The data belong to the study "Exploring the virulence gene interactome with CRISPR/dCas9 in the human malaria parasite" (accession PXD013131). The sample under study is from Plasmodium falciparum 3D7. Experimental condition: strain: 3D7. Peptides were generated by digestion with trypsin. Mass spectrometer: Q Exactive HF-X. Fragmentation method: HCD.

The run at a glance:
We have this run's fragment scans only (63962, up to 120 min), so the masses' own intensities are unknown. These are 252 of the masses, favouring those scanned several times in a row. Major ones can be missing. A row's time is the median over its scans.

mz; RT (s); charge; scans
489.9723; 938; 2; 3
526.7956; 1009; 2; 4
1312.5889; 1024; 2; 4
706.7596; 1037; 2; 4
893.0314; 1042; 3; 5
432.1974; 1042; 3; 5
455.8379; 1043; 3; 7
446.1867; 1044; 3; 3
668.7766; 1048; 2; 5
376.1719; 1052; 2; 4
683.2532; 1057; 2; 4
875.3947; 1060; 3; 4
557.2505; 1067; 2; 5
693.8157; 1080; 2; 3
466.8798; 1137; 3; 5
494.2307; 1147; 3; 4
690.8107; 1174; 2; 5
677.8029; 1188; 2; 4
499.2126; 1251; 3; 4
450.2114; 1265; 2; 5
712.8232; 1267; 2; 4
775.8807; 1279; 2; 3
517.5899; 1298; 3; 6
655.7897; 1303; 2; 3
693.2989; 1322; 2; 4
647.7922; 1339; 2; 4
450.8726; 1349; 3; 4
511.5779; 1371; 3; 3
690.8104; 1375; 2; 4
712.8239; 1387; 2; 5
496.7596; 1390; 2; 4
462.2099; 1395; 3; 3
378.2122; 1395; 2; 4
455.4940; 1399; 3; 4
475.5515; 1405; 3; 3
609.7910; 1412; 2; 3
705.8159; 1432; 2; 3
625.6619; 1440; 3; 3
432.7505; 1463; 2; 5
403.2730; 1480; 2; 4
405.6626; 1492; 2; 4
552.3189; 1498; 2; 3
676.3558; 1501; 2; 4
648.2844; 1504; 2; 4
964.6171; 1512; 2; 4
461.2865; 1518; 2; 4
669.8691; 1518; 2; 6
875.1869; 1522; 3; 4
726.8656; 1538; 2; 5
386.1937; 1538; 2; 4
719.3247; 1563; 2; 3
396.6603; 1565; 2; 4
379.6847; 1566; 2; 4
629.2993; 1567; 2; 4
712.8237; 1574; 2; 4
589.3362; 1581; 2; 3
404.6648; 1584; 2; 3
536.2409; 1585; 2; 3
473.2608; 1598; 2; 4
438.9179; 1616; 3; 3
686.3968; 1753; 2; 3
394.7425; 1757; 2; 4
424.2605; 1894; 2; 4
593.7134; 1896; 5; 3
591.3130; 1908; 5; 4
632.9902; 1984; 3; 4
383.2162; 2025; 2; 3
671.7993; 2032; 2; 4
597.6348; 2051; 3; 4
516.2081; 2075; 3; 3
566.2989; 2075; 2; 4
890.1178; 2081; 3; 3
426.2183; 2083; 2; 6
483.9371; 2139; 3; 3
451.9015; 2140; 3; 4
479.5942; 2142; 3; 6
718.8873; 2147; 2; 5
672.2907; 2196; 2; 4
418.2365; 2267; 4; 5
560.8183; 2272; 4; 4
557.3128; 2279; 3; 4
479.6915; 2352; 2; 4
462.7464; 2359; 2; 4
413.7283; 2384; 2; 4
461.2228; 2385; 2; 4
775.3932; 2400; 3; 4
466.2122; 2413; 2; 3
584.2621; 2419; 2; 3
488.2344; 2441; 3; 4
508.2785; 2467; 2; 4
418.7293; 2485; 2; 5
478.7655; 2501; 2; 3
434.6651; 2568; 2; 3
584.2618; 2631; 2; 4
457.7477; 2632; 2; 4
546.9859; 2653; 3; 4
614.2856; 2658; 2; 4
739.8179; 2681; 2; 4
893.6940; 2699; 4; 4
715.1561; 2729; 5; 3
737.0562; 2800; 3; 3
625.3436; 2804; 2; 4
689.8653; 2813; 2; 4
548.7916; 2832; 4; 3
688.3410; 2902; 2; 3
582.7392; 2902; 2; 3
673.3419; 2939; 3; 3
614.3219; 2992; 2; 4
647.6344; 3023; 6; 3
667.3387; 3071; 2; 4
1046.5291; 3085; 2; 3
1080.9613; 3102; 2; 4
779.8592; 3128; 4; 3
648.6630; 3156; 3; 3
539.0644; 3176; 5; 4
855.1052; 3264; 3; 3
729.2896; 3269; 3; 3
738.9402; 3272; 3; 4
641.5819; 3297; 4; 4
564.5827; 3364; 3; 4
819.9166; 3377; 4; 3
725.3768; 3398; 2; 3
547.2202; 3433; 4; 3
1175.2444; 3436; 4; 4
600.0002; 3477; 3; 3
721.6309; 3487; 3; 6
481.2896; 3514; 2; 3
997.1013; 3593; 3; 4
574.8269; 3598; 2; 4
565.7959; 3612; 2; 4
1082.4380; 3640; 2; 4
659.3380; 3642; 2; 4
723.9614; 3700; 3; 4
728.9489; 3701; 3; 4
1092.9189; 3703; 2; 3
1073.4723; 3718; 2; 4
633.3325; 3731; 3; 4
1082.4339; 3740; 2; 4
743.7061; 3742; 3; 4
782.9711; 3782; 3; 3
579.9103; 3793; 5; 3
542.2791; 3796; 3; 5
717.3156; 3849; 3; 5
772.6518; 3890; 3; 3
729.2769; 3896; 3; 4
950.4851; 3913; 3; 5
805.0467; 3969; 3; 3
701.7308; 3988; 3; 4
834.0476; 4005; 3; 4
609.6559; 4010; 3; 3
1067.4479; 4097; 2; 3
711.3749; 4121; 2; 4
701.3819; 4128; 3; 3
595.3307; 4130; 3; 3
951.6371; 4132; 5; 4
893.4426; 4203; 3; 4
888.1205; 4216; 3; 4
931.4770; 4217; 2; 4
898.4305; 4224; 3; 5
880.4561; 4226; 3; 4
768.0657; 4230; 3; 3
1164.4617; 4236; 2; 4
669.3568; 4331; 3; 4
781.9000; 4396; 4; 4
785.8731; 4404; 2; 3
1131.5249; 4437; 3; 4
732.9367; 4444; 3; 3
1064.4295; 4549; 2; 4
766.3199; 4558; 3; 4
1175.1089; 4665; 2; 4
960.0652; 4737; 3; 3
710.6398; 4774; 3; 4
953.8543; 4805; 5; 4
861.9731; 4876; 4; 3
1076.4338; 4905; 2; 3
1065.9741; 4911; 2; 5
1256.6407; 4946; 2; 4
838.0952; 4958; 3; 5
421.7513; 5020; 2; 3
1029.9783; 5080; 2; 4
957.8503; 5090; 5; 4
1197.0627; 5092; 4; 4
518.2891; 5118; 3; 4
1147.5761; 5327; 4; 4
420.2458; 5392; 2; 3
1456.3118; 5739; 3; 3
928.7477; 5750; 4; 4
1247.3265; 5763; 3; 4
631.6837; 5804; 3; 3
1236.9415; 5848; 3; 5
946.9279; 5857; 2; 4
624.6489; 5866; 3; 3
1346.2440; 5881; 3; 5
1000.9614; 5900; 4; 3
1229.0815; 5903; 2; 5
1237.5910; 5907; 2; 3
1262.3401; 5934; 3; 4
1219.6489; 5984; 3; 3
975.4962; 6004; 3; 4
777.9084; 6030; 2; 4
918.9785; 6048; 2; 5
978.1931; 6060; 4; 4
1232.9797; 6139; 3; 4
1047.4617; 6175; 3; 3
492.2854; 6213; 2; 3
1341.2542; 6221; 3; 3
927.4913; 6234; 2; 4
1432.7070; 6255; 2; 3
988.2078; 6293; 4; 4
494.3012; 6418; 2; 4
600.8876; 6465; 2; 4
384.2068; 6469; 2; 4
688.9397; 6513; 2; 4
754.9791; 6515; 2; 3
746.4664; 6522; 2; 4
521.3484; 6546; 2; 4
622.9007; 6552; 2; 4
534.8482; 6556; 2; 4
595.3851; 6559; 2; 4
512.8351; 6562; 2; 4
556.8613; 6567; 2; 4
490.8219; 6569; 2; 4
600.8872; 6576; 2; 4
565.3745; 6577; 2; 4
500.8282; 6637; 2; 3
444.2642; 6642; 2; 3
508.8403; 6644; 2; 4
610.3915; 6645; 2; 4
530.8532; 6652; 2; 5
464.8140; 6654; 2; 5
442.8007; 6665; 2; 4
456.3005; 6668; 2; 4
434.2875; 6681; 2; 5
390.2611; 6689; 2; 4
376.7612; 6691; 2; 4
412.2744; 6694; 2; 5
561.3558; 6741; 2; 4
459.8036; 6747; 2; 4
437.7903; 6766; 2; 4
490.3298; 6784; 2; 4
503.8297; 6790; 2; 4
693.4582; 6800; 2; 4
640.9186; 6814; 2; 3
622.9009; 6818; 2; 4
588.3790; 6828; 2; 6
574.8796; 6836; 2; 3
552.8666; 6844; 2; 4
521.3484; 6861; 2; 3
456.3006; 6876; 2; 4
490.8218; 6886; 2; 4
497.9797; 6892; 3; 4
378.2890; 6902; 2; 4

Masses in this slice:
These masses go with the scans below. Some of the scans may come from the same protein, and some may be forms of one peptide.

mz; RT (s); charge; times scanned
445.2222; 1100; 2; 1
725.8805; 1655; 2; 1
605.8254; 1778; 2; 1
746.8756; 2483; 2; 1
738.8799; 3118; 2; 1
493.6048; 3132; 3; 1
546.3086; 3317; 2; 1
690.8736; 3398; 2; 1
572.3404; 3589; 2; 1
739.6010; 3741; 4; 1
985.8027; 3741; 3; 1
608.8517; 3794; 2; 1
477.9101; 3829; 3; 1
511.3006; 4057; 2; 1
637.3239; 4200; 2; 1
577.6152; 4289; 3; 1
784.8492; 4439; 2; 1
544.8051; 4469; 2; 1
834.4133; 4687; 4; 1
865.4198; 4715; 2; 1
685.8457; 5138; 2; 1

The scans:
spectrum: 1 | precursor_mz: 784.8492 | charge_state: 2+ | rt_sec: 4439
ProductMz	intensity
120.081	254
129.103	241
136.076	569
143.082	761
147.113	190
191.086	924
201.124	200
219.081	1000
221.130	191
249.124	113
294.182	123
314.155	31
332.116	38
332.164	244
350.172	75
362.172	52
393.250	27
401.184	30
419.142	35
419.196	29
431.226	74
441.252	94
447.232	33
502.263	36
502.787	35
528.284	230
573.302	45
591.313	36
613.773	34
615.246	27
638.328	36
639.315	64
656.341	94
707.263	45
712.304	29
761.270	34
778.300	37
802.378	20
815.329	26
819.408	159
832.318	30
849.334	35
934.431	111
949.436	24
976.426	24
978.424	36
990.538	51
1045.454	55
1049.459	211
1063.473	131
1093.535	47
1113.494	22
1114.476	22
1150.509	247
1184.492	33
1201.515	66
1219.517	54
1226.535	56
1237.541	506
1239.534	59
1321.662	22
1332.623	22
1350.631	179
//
Assignment: SMLSTDDYQSFFK
Chance of being right: 0.99
From: Rhoptry-associated protein 2 (PF3D7_0501600, Q8I484)
Assignments:
- 120.081: imm F
- 129.103: y1-H2O
- 136.076: imm Y
- 147.113: y1
- 191.086: a2
- 201.124: LS internal
- 219.081: b2
- 294.182: y2
- 314.155: b3-H2O
- 332.164: b3
- 401.184: b4-H2O
- 419.142: STDD internal
- 419.196: b4
- 441.252: y3
- 528.284: y4
- 638.328: y5-H2O
- 639.315: y5-NH3
- 656.341: y5
- 802.378: y6-NH3
- 819.408: y6
- 934.431: y7
- 1049.459: y8
- 1150.509: y9
- 1219.517: y10-H2O
- 1237.541: y10
- 1332.623: y11-H2O
- 1350.631: y11

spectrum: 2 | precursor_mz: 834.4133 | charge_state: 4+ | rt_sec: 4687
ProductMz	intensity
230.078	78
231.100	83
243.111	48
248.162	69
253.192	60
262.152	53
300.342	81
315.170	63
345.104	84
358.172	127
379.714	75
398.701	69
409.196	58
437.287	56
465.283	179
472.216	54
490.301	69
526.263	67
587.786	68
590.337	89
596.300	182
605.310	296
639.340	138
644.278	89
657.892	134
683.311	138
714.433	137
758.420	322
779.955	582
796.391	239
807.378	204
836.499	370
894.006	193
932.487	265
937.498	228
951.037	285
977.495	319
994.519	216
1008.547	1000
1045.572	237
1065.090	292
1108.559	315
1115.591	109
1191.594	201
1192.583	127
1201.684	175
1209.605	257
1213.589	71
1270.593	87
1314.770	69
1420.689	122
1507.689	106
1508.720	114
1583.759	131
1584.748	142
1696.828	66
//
Assignment: NKDNPNILEITEEQIYNSELGISDDNKTK
Chance of being right: 0.90
From: ethanolamine-phosphate cytidylyltransferase (PF3D7_1347700, Q8IDM2)
Assignments:
- 248.162: y2
- 358.172: b3
- 398.701: b7++
- 472.216: b4
- 490.301: y4
- 683.311: b6
- 796.391: b7
- 807.378: y7
- 977.495: y9
- 1213.589: y21++
- 1420.689: y13
- 1583.759: y14
- 1696.828: y15

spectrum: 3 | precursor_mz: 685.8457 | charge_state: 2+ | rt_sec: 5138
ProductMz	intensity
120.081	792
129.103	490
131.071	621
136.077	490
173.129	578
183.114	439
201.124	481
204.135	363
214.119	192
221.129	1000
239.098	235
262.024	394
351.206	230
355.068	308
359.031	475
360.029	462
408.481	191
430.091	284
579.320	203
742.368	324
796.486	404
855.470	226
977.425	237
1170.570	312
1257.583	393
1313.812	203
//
Assignment: ISADELYDIFGK
Chance of being right: 0.99
From: Splicing factor 3B subunit 6, putative (PF3D7_1224900, Q8I5G8)
Assignments:
- 120.081: imm F
- 129.103: y1-H2O
- 136.077: imm Y
- 173.129: a2
- 183.114: b2-H2O
- 201.124: b2
- 204.135: y2
- 351.206: y3
- 579.320: y5
- 742.368: y6
- 855.470: y7
- 1170.570: y10
- 1257.583: y11

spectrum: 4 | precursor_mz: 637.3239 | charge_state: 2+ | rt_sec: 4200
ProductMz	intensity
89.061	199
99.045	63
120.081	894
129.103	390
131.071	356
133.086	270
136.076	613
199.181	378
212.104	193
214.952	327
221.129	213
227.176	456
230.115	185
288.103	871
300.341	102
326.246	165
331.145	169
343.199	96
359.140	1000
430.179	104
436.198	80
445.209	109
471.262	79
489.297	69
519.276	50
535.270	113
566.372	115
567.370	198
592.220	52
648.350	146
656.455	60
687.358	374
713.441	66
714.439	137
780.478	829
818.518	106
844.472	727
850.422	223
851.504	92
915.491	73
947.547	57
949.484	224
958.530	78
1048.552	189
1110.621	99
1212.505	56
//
Assignment: (+42.01)-MNAAPVIVGGM(+15.99)R
Chance of being right: 0.99
From: Protein transport protein Sec61 subunit beta (PF3D7_0821800, C0H4W6)
Assignments:
- 288.103: b2
- 331.145: a3
- 359.140: b3
- 430.179: b4
- 436.198: y4
- 535.270: y5
- 648.350: y6
- 780.478: y8-CH4SO
- 844.472: y8

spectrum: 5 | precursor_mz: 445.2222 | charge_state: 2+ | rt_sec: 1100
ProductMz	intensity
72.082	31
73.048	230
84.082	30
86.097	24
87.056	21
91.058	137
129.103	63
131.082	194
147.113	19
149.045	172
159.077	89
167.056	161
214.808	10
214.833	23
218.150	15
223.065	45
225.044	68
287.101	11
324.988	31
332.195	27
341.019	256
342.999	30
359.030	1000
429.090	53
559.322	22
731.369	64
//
Assignment: SAGDNINAK
Chance of being right: 0.99
From: 60S ribosomal protein L30e, putative (PF3D7_1019400, Q8IJK8)
Assignments:
- 84.082: imm K-NH3
- 86.097: imm L/I
- 87.056: imm N
- 129.103: y1-H2O
- 131.082: a2
- 147.113: y1
- 159.077: b2
- 218.150: y2
- 332.195: y3
- 559.322: y5
- 731.369: y7

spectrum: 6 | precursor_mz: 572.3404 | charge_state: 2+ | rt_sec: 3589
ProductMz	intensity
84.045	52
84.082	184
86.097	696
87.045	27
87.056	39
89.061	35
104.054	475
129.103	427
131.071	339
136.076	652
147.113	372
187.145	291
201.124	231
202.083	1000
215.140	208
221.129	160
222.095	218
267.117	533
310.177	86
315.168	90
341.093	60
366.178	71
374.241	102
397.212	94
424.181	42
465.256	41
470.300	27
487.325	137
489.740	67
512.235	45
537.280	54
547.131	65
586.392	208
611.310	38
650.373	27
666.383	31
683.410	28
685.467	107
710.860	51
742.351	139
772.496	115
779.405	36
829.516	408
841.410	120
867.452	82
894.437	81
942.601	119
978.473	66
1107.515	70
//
Assignment: SNLGSVVLNLK
Chance of being right: 0.99
From: RNA helicase (PF3D7_0917600, Q8I2X7)
Assignments:
- 84.082: imm K-NH3
- 86.097: imm L/I
- 87.056: imm N
- 129.103: y1-H2O
- 147.113: y1
- 202.083: b2
- 315.168: b3
- 374.241: y3
- 470.300: y4-NH3
- 487.325: y4
- 586.392: y5
- 685.467: y6
- 772.496: y7
- 829.516: y8
- 867.452: b9-NH3
- 942.601: y9
Looks chimeric with: MYTIVEHVMVDSYK/3 at m/z 572.28, with y2 310.177, y3 397.212, y4 512.235, y6 742.351, y7 841.410, y8 978.473, y9 1107.515

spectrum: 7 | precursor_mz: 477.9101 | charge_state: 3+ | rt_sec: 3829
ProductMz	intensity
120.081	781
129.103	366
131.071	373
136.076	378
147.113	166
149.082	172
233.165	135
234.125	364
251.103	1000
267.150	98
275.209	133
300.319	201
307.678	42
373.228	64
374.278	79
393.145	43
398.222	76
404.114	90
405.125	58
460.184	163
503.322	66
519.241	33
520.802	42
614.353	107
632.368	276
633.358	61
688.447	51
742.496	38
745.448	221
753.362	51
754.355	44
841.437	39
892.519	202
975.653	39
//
Assignment: DYNFFIEEVKK
Chance of being right: 0.99
From: Acyl-CoA synthetase (PF3D7_0731600, Q8I6Z1)
Assignments:
- 120.081: imm F
- 129.103: y1-H2O
- 136.076: imm Y
- 147.113: y1
- 251.103: a2
- 275.209: y2
- 307.678: y5-H2O++
- 373.228: y6++
- 374.278: y3
- 393.145: b3
- 503.322: y4
- 614.353: y5-H2O
- 632.368: y5
- 745.448: y6
- 892.519: y7

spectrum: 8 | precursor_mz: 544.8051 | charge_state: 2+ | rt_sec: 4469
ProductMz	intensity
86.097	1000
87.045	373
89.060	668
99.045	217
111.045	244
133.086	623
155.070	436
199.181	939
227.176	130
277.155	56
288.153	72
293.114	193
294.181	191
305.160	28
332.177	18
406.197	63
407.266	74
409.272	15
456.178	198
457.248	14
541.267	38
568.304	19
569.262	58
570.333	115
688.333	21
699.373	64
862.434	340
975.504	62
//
Assignment: LIYEYLFK
Chance of being right: 0.99
From: 40S ribosomal protein S10, putative (PF3D7_0719700, Q8IBQ5)
Assignments:
- 86.097: imm L/I
- 199.181: a2
- 227.176: b2
- 277.155: y2-NH3
- 293.114: YE internal
- 294.181: y2
- 406.197: IYE internal
- 407.266: y3
- 456.178: YEY internal
- 569.262: IYEY internal
- 570.333: y4
- 699.373: y5
- 862.434: y6

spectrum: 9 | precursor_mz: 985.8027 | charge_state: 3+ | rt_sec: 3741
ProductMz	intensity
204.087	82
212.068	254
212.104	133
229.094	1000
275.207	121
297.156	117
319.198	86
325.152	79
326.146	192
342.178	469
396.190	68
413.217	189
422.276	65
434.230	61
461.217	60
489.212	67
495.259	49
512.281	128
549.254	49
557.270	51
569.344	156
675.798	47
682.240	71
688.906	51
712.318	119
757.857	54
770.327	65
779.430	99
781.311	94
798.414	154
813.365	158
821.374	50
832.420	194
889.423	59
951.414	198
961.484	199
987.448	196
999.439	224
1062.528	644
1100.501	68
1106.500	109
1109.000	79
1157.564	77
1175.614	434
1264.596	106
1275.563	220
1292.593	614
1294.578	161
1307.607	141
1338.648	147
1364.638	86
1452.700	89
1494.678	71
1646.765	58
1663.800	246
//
Assignment: NNIAVVEHDNGEPNNYLTYNDFFKK
Chance of being right: 0.99
From: Acyl-CoA synthetase (PF3D7_0731600, Q8I6Z1)
Assignments:
- 212.068: b2-NH3
- 212.104: PN internal
- 229.094: b2
- 275.207: y2
- 325.152: b3-NH3
- 326.146: PNN internal
- 342.178: b3
- 396.190: b4-NH3
- 413.217: b4
- 422.276: y3
- 489.212: PNNY internal
- 495.259: b5-NH3
- 512.281: b5
- 569.344: y4
- 798.414: y6
- 832.420: y13++
- 961.484: y7
- 1062.528: y8
- 1175.614: y9
- 1264.596: a12
- 1275.563: b12-NH3
- 1292.593: b12
- 1307.607: y22++
- 1338.648: y10
- 1452.700: y11
- 1646.765: y13-NH3
- 1663.800: y13

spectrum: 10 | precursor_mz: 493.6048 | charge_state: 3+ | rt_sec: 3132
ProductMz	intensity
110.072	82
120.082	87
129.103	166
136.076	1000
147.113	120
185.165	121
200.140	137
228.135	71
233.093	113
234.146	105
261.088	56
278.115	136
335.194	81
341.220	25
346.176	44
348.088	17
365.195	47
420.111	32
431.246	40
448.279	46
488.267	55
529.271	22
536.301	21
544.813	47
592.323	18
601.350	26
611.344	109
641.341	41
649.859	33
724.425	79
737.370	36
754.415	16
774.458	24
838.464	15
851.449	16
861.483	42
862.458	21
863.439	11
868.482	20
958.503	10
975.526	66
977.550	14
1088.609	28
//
Assignment: YNIINHIYLTSK
Chance of being right: 0.99
From: Acyl-CoA synthetase (PF3D7_0731600, Q8I6Z1)
Assignments:
- 110.072: imm H
- 129.103: y1-H2O
- 136.076: imm Y
- 147.113: y1
- 200.140: NI-CO internal
- 228.135: NI internal
- 234.146: y2
- 261.088: b2-NH3
- 278.115: b2
- 335.194: y3
- 341.220: NII internal
- 365.195: INH internal
- 431.246: y7++
- 448.279: y4
- 488.267: y8++
- 536.301: y9-NH3++
- 544.813: y9++
- 601.350: y10++
- 611.344: y5
- 649.859: y11-NH3++
- 724.425: y6
- 737.370: b6-H2O
- 851.449: b7-NH3
- 861.483: y7
- 868.482: b7
- 958.503: y8-NH3
- 975.526: y8
- 1088.609: y9

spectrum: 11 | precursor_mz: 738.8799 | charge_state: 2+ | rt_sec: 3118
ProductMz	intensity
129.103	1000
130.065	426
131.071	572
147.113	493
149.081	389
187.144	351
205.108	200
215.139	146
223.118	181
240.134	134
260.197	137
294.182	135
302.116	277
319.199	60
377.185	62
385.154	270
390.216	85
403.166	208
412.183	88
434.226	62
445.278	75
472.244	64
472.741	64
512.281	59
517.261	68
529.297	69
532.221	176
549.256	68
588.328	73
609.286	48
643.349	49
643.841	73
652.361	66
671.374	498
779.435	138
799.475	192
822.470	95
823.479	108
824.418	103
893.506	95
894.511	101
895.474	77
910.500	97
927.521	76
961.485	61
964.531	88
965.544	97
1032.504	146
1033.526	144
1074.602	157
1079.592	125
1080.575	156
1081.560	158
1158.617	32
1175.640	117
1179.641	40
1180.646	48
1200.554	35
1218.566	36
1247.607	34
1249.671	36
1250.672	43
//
Assignment: (+42.01)-MQTFQKPENALK
Chance of being right: 0.99
From: Eukaryotic translation initiation factor 3 subunit A (PF3D7_1212700, Q8I5S6)
Assignments:
- 129.103: y1-H2O
- 147.113: y1
- 260.197: y2
- 302.116: b2
- 377.185: QTF internal
- 385.154: b3-H2O
- 403.166: b3
- 412.183: PENA internal
- 445.278: y4
- 529.297: y9-NH3++
- 532.221: b4-H2O
- 588.328: y10++
- 609.286: b10++
- 643.349: y11-H2O++
- 643.841: y11-NH3++
- 652.361: y11++
- 671.374: y6
- 799.475: y7
- 910.500: y8-NH3
- 927.521: y8
- 1074.602: y9
- 1158.617: y10-NH3
- 1175.640: y10
- 1200.554: b10-NH3

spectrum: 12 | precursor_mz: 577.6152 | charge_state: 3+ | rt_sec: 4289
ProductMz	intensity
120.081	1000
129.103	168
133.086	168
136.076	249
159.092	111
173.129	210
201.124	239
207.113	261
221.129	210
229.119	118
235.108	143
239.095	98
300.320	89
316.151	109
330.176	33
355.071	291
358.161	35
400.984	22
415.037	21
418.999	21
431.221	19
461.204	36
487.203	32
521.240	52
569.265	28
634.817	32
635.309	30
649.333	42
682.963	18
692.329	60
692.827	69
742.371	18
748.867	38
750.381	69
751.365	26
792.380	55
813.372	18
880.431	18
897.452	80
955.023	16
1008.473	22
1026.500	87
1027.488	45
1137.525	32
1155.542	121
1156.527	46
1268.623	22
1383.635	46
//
Assignment: FSIDIEEFTKNEMK
Chance of being right: 0.99
From: Eukaryotic translation initiation factor 3 subunit A (PF3D7_1212700, Q8I5S6)
Assignments:
- 120.081: imm F
- 129.103: y1-H2O
- 173.129: SI-CO internal
- 201.124: SI internal
- 207.113: a2
- 229.119: ID internal
- 235.108: b2
- 316.151: SID internal
- 330.176: b3-H2O
- 358.161: DIE internal
- 487.203: DIEE internal
- 521.240: y4
- 569.265: y9-H2O++
- 634.817: y10++
- 649.333: y5
- 692.329: y11++
- 692.827: y11++ M+1
- 748.867: y12++
- 750.381: y6
- 792.380: y13++
- 880.431: y7-NH3
- 897.452: y7
- 1008.473: y8-H2O
- 1026.500: y8
- 1137.525: y9-H2O
- 1155.542: y9
- 1268.623: y10
- 1383.635: y11

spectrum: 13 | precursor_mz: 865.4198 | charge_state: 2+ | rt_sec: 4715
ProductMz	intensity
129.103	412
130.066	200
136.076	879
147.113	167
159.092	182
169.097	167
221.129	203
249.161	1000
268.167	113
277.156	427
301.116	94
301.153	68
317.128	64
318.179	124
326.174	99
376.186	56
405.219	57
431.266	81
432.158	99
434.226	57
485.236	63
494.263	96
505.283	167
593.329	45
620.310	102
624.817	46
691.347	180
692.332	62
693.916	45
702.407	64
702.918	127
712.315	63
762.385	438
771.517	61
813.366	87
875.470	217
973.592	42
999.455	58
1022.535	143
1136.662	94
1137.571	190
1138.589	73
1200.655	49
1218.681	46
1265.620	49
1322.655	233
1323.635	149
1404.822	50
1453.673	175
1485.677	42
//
Assignment: YIMGQDFIAADNIMK
Chance of being right: 0.99
From: Coatomer subunit beta' (PF3D7_0905900, Q8I390)
Assignments:
- 129.103: y1-H2O
- 136.076: imm Y
- 147.113: y1
- 249.161: a2
- 277.156: b2
- 301.116: GQD internal
- 317.128: MGQ internal
- 376.186: DFI internal
- 432.158: MGQD internal
- 505.283: y4
- 620.310: y5
- 691.347: y6
- 762.385: y7
- 875.470: y8
- 1022.535: y9
- 1137.571: y10
- 1265.620: y11
- 1322.655: y12
- 1453.673: y13

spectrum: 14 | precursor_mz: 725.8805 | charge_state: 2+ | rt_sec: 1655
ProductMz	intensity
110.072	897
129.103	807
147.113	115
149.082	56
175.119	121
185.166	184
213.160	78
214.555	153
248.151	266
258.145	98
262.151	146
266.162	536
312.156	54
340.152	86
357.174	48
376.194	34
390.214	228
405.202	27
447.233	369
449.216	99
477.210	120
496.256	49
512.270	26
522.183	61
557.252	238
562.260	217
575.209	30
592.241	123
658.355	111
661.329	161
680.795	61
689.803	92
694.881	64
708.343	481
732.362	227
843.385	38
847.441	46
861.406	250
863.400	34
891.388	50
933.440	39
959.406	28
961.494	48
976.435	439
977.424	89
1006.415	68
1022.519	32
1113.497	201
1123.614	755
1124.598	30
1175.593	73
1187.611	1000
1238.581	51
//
Assignment: VITDFRDKAEEK
Chance of being right: 0.90
From: Eukaryotic translation initiation factor 3 subunit A (PF3D7_1212700, Q8I5S6)
Assignments:
- 129.103: y1-H2O
- 147.113: y1
- 185.166: a2
- 213.160: b2
- 258.145: y2-H2O
- 405.202: y3
- 847.441: b7
- 1022.519: y8
- 1175.593: b10
- 1238.581: y10

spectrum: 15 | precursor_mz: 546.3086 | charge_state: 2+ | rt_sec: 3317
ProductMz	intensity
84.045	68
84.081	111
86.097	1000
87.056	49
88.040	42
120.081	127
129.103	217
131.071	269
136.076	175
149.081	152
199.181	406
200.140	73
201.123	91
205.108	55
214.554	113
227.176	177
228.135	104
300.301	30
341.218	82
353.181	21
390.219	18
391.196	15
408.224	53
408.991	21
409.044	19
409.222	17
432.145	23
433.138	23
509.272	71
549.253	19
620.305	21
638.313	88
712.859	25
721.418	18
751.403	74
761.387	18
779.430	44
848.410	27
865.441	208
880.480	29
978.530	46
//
Assignment: ILNIETNFK
Chance of being right: 0.99
From: Uncharacterized protein (PF3D7_1124300, Q8IIC0)
Assignments:
- 84.045: imm E-H2O
- 84.081: imm K-NH3
- 86.097: imm L/I
- 87.056: imm N
- 120.081: imm F
- 129.103: y1-H2O
- 199.181: a2
- 200.140: LN-CO internal
- 227.176: b2
- 228.135: LN internal
- 341.218: b3
- 391.196: y3-NH3
- 408.224: y3
- 509.272: y4
- 620.305: y5-H2O
- 638.313: y5
- 751.403: y6
- 848.410: y7-NH3
- 865.441: y7
- 978.530: y8

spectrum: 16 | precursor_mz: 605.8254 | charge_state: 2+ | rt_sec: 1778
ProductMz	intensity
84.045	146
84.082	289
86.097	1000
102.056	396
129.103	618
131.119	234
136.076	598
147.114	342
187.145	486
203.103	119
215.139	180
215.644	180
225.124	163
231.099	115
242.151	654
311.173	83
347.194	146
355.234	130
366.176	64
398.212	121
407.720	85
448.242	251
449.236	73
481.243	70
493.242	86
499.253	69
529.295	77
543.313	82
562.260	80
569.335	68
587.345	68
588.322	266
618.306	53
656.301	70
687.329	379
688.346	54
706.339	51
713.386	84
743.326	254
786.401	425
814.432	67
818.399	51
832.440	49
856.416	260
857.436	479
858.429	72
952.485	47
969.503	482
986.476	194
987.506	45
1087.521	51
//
Assignment: IQLLSEEHNK
Chance of being right: 0.99
From: Eukaryotic translation initiation factor 3 subunit A (PF3D7_1212700, Q8I5S6)
Assignments:
- 84.045: imm E-H2O
- 84.082: imm K-NH3
- 86.097: imm L/I
- 102.056: imm E
- 129.103: y1-H2O
- 147.114: y1
- 225.124: b2-NH3
- 242.151: b2
- 355.234: b3
- 398.212: y3
- 656.301: y5
- 743.326: y6
- 856.416: y7
- 969.503: y8

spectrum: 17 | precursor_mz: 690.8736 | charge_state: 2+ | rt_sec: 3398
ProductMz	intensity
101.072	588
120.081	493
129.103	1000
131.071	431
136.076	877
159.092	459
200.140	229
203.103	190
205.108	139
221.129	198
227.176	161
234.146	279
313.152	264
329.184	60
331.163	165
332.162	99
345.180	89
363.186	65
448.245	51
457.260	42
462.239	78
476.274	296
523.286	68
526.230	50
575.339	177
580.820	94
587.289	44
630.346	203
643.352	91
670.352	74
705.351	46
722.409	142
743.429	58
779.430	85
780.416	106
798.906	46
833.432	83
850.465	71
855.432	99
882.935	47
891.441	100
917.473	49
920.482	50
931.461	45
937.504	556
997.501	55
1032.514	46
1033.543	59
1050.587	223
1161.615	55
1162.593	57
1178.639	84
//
Assignment: TTQISQFVLESK
Chance of being right: 0.99
From: RNA helicase (PF3D7_0917600, Q8I2X7)
Assignments:
- 101.072: imm Q
- 120.081: imm F
- 129.103: y1-H2O
- 203.103: b2
- 234.146: y2
- 313.152: b3-H2O
- 329.184: QIS internal
- 331.163: b3
- 345.180: y3-H2O
- 363.186: y3
- 462.239: SQFV internal
- 476.274: y4
- 575.339: y5
- 580.820: y10-H2O++
- 722.409: y6
- 833.432: y7-NH3
- 850.465: y7
- 920.482: y8-NH3
- 937.504: y8
- 1033.543: y9-NH3
- 1050.587: y9
- 1161.615: y10-NH3
- 1178.639: y10

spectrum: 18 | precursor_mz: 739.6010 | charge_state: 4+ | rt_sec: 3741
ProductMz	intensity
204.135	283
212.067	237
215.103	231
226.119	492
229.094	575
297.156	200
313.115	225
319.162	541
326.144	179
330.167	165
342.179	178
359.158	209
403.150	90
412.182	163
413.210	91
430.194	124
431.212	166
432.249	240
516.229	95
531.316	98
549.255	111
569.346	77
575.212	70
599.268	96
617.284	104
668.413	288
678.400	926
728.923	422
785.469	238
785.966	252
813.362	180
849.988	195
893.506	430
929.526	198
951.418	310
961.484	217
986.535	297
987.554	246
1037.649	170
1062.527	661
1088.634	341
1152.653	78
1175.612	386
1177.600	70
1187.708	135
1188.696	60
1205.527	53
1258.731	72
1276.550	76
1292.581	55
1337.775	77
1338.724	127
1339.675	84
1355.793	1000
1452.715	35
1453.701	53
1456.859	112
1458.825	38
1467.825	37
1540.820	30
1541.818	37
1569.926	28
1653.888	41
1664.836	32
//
The same neutral mass as scan 9, in a different charge state and at about the same time. Shared peaks include scan 9's b3, b4, b12, y4, y7, y8, y9 and y11.
Assignment: NNIAVVEHDNGEPNNYLTYNDFFKK
Chance of being right: 0.90
From: Acyl-CoA synthetase (PF3D7_0731600, Q8I6Z1)
Assignments:
- 212.067: b2-NH3
- 229.094: b2
- 342.179: b3
- 413.210: b4
- 569.346: y4
- 961.484: y7
- 1062.527: y8
- 1175.612: y9
- 1292.581: b12
- 1452.715: y11

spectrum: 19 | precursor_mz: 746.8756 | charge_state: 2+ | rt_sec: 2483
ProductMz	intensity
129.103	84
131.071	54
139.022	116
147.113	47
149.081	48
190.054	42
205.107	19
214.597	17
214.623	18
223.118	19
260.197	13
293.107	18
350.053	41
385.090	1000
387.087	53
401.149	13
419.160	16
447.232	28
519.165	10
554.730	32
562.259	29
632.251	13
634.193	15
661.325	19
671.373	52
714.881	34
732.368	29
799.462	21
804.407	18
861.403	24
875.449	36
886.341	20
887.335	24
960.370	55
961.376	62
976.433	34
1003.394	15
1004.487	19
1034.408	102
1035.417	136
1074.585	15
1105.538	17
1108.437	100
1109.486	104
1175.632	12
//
Compared with scan 11, the neutral mass is about 15.99 Da heavier. Recurring here: scan 11's y1, y2, y6, y7, y9 and y10. Moved by the same mass: that scan's b3 to 419.160.
Assignment: (+42.01)-M(+15.99)QTFQKPENALK
Chance of being right: 0.90
From: Eukaryotic translation initiation factor 3 subunit A (PF3D7_1212700, Q8I5S6)
Assignments:
- 129.103: y1-H2O
- 147.113: y1
- 190.054: b1
- 260.197: y2
- 401.149: b3-H2O
- 419.160: b3
- 671.373: y6
- 714.881: prec-CH4SO++
- 799.462: y7
- 1074.585: y9
- 1175.632: y10

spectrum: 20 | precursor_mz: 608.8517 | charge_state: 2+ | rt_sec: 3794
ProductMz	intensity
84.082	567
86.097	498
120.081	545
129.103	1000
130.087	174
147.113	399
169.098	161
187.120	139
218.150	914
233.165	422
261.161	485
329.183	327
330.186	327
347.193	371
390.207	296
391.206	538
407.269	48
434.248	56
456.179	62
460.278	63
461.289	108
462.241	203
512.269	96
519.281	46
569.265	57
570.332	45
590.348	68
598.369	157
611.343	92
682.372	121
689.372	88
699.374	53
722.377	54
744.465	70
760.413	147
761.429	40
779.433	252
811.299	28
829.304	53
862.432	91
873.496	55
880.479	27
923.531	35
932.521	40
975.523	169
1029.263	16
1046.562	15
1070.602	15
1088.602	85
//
Relative to scan 8, the neutral mass is about 128.09 Da heavier. Shared peaks include scan 8's y3, y4, y5 and y6.
Assignment: KLIYEYLFK
Chance of being right: 0.99
From: 40S ribosomal protein S10, putative (PF3D7_0719700, Q8IBQ5)
Assignments:
- 84.082: imm K-NH3
- 86.097: imm L/I
- 120.081: imm F
- 129.103: y1-H2O
- 130.087: y1-NH3
- 147.113: y1
- 407.269: y3
- 456.179: YEY internal
- 519.281: LIYE internal
- 569.265: IYEY internal
- 570.332: y4
- 699.374: y5
- 862.432: y6
- 923.531: b7
- 975.523: y7
- 1070.602: b8
- 1088.602: y8

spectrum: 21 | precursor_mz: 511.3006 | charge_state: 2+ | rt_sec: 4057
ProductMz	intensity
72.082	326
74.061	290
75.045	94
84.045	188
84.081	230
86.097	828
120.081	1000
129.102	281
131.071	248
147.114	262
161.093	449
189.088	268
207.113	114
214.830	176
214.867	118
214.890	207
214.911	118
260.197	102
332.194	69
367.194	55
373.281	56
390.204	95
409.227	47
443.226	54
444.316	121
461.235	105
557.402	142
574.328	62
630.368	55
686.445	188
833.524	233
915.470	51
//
Assignment: TSFEIALLK
Chance of being right: 0.99
From: Eukaryotic translation initation factor 4 gamma (PF3D7_1312900, C0H5B1)
Assignments:
- 74.061: a1
- 84.045: imm E-H2O
- 84.081: imm K-NH3
- 86.097: imm L/I
- 120.081: imm F
- 129.102: y1-H2O
- 147.114: y1
- 161.093: a2
- 189.088: b2
- 260.197: y2
- 373.281: y3
- 390.204: FEI internal
- 444.316: y4
- 557.402: y5
- 686.445: y6
- 833.524: y7

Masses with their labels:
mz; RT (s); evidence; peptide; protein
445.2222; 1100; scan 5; SAGDNINAK; 60S ribosomal protein L30e, putative (Q8IJK8)
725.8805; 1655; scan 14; VITDFRDKAEEK; Eukaryotic translation initiation factor 3 subunit A (Q8I5S6)
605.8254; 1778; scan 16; IQLLSEEHNK; Eukaryotic translation initiation factor 3 subunit A (Q8I5S6)
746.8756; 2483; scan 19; (+42.01)-M(+15.99)QTFQKPENALK; Eukaryotic translation initiation factor 3 subunit A (Q8I5S6)
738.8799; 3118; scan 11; (+42.01)-MQTFQKPENALK; Eukaryotic translation initiation factor 3 subunit A (Q8I5S6)
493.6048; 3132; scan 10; YNIINHIYLTSK; Acyl-CoA synthetase (Q8I6Z1)
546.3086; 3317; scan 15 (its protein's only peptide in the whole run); ILNIETNFK; Uncharacterized protein (Q8IIC0) (rests on one peptide)
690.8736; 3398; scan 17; TTQISQFVLESK; RNA helicase (Q8I2X7)
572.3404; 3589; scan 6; SNLGSVVLNLK; RNA helicase (Q8I2X7)
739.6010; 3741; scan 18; NNIAVVEHDNGEPNNYLTYNDFFKK; Acyl-CoA synthetase (Q8I6Z1)
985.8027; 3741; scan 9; NNIAVVEHDNGEPNNYLTYNDFFKK; Acyl-CoA synthetase (Q8I6Z1)
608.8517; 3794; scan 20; KLIYEYLFK; 40S ribosomal protein S10, putative (Q8IBQ5)
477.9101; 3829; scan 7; DYNFFIEEVKK; Acyl-CoA synthetase (Q8I6Z1)
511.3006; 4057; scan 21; TSFEIALLK; Eukaryotic translation initation factor 4 gamma (C0H5B1)
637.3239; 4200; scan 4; (+42.01)-MNAAPVIVGGM(+15.99)R; Protein transport protein Sec61 subunit beta (C0H4W6)
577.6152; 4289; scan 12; FSIDIEEFTKNEMK; Eukaryotic translation initiation factor 3 subunit A (Q8I5S6)
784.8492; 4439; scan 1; SMLSTDDYQSFFK; Rhoptry-associated protein 2 (Q8I484)
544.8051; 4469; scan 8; LIYEYLFK; 40S ribosomal protein S10, putative (Q8IBQ5)
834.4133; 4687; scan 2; NKDNPNILEITEEQIYNSELGISDDNKTK; ethanolamine-phosphate cytidylyltransferase (Q8IDM2)
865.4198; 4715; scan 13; YIMGQDFIAADNIMK; Coatomer subunit beta' (Q8I390)
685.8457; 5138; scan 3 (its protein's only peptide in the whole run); ISADELYDIFGK; Splicing factor 3B subunit 6, putative (Q8I5G8) (rests on one peptide)

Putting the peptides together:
- Scans 6 and 17: 2 peptides of RNA helicase (PF3D7_0917600, Q8I2X7). These scans cover residues 197-208 and 531-541 of its 820 residues.
- Scans 7, 9, 10 and 18: 3 peptides of Acyl-CoA synthetase (PF3D7_0731600, Q8I6Z1). These scans cover residues 77-101, 682-693 and 715-725 of its 811 residues.
- Scans 8 and 20: 2 peptides of 40S ribosomal protein S10, putative (PF3D7_0719700, Q8IBQ5). These scans cover residues 20-28 of its 137 residues.
- Scans 11, 12, 14, 16 and 19: 4 peptides of Eukaryotic translation initiation factor 3 subunit A (PF3D7_1212700, Q8I5S6). These scans cover residues 1-12, 90-101, 712-721 and 907-920 of its 1377 residues.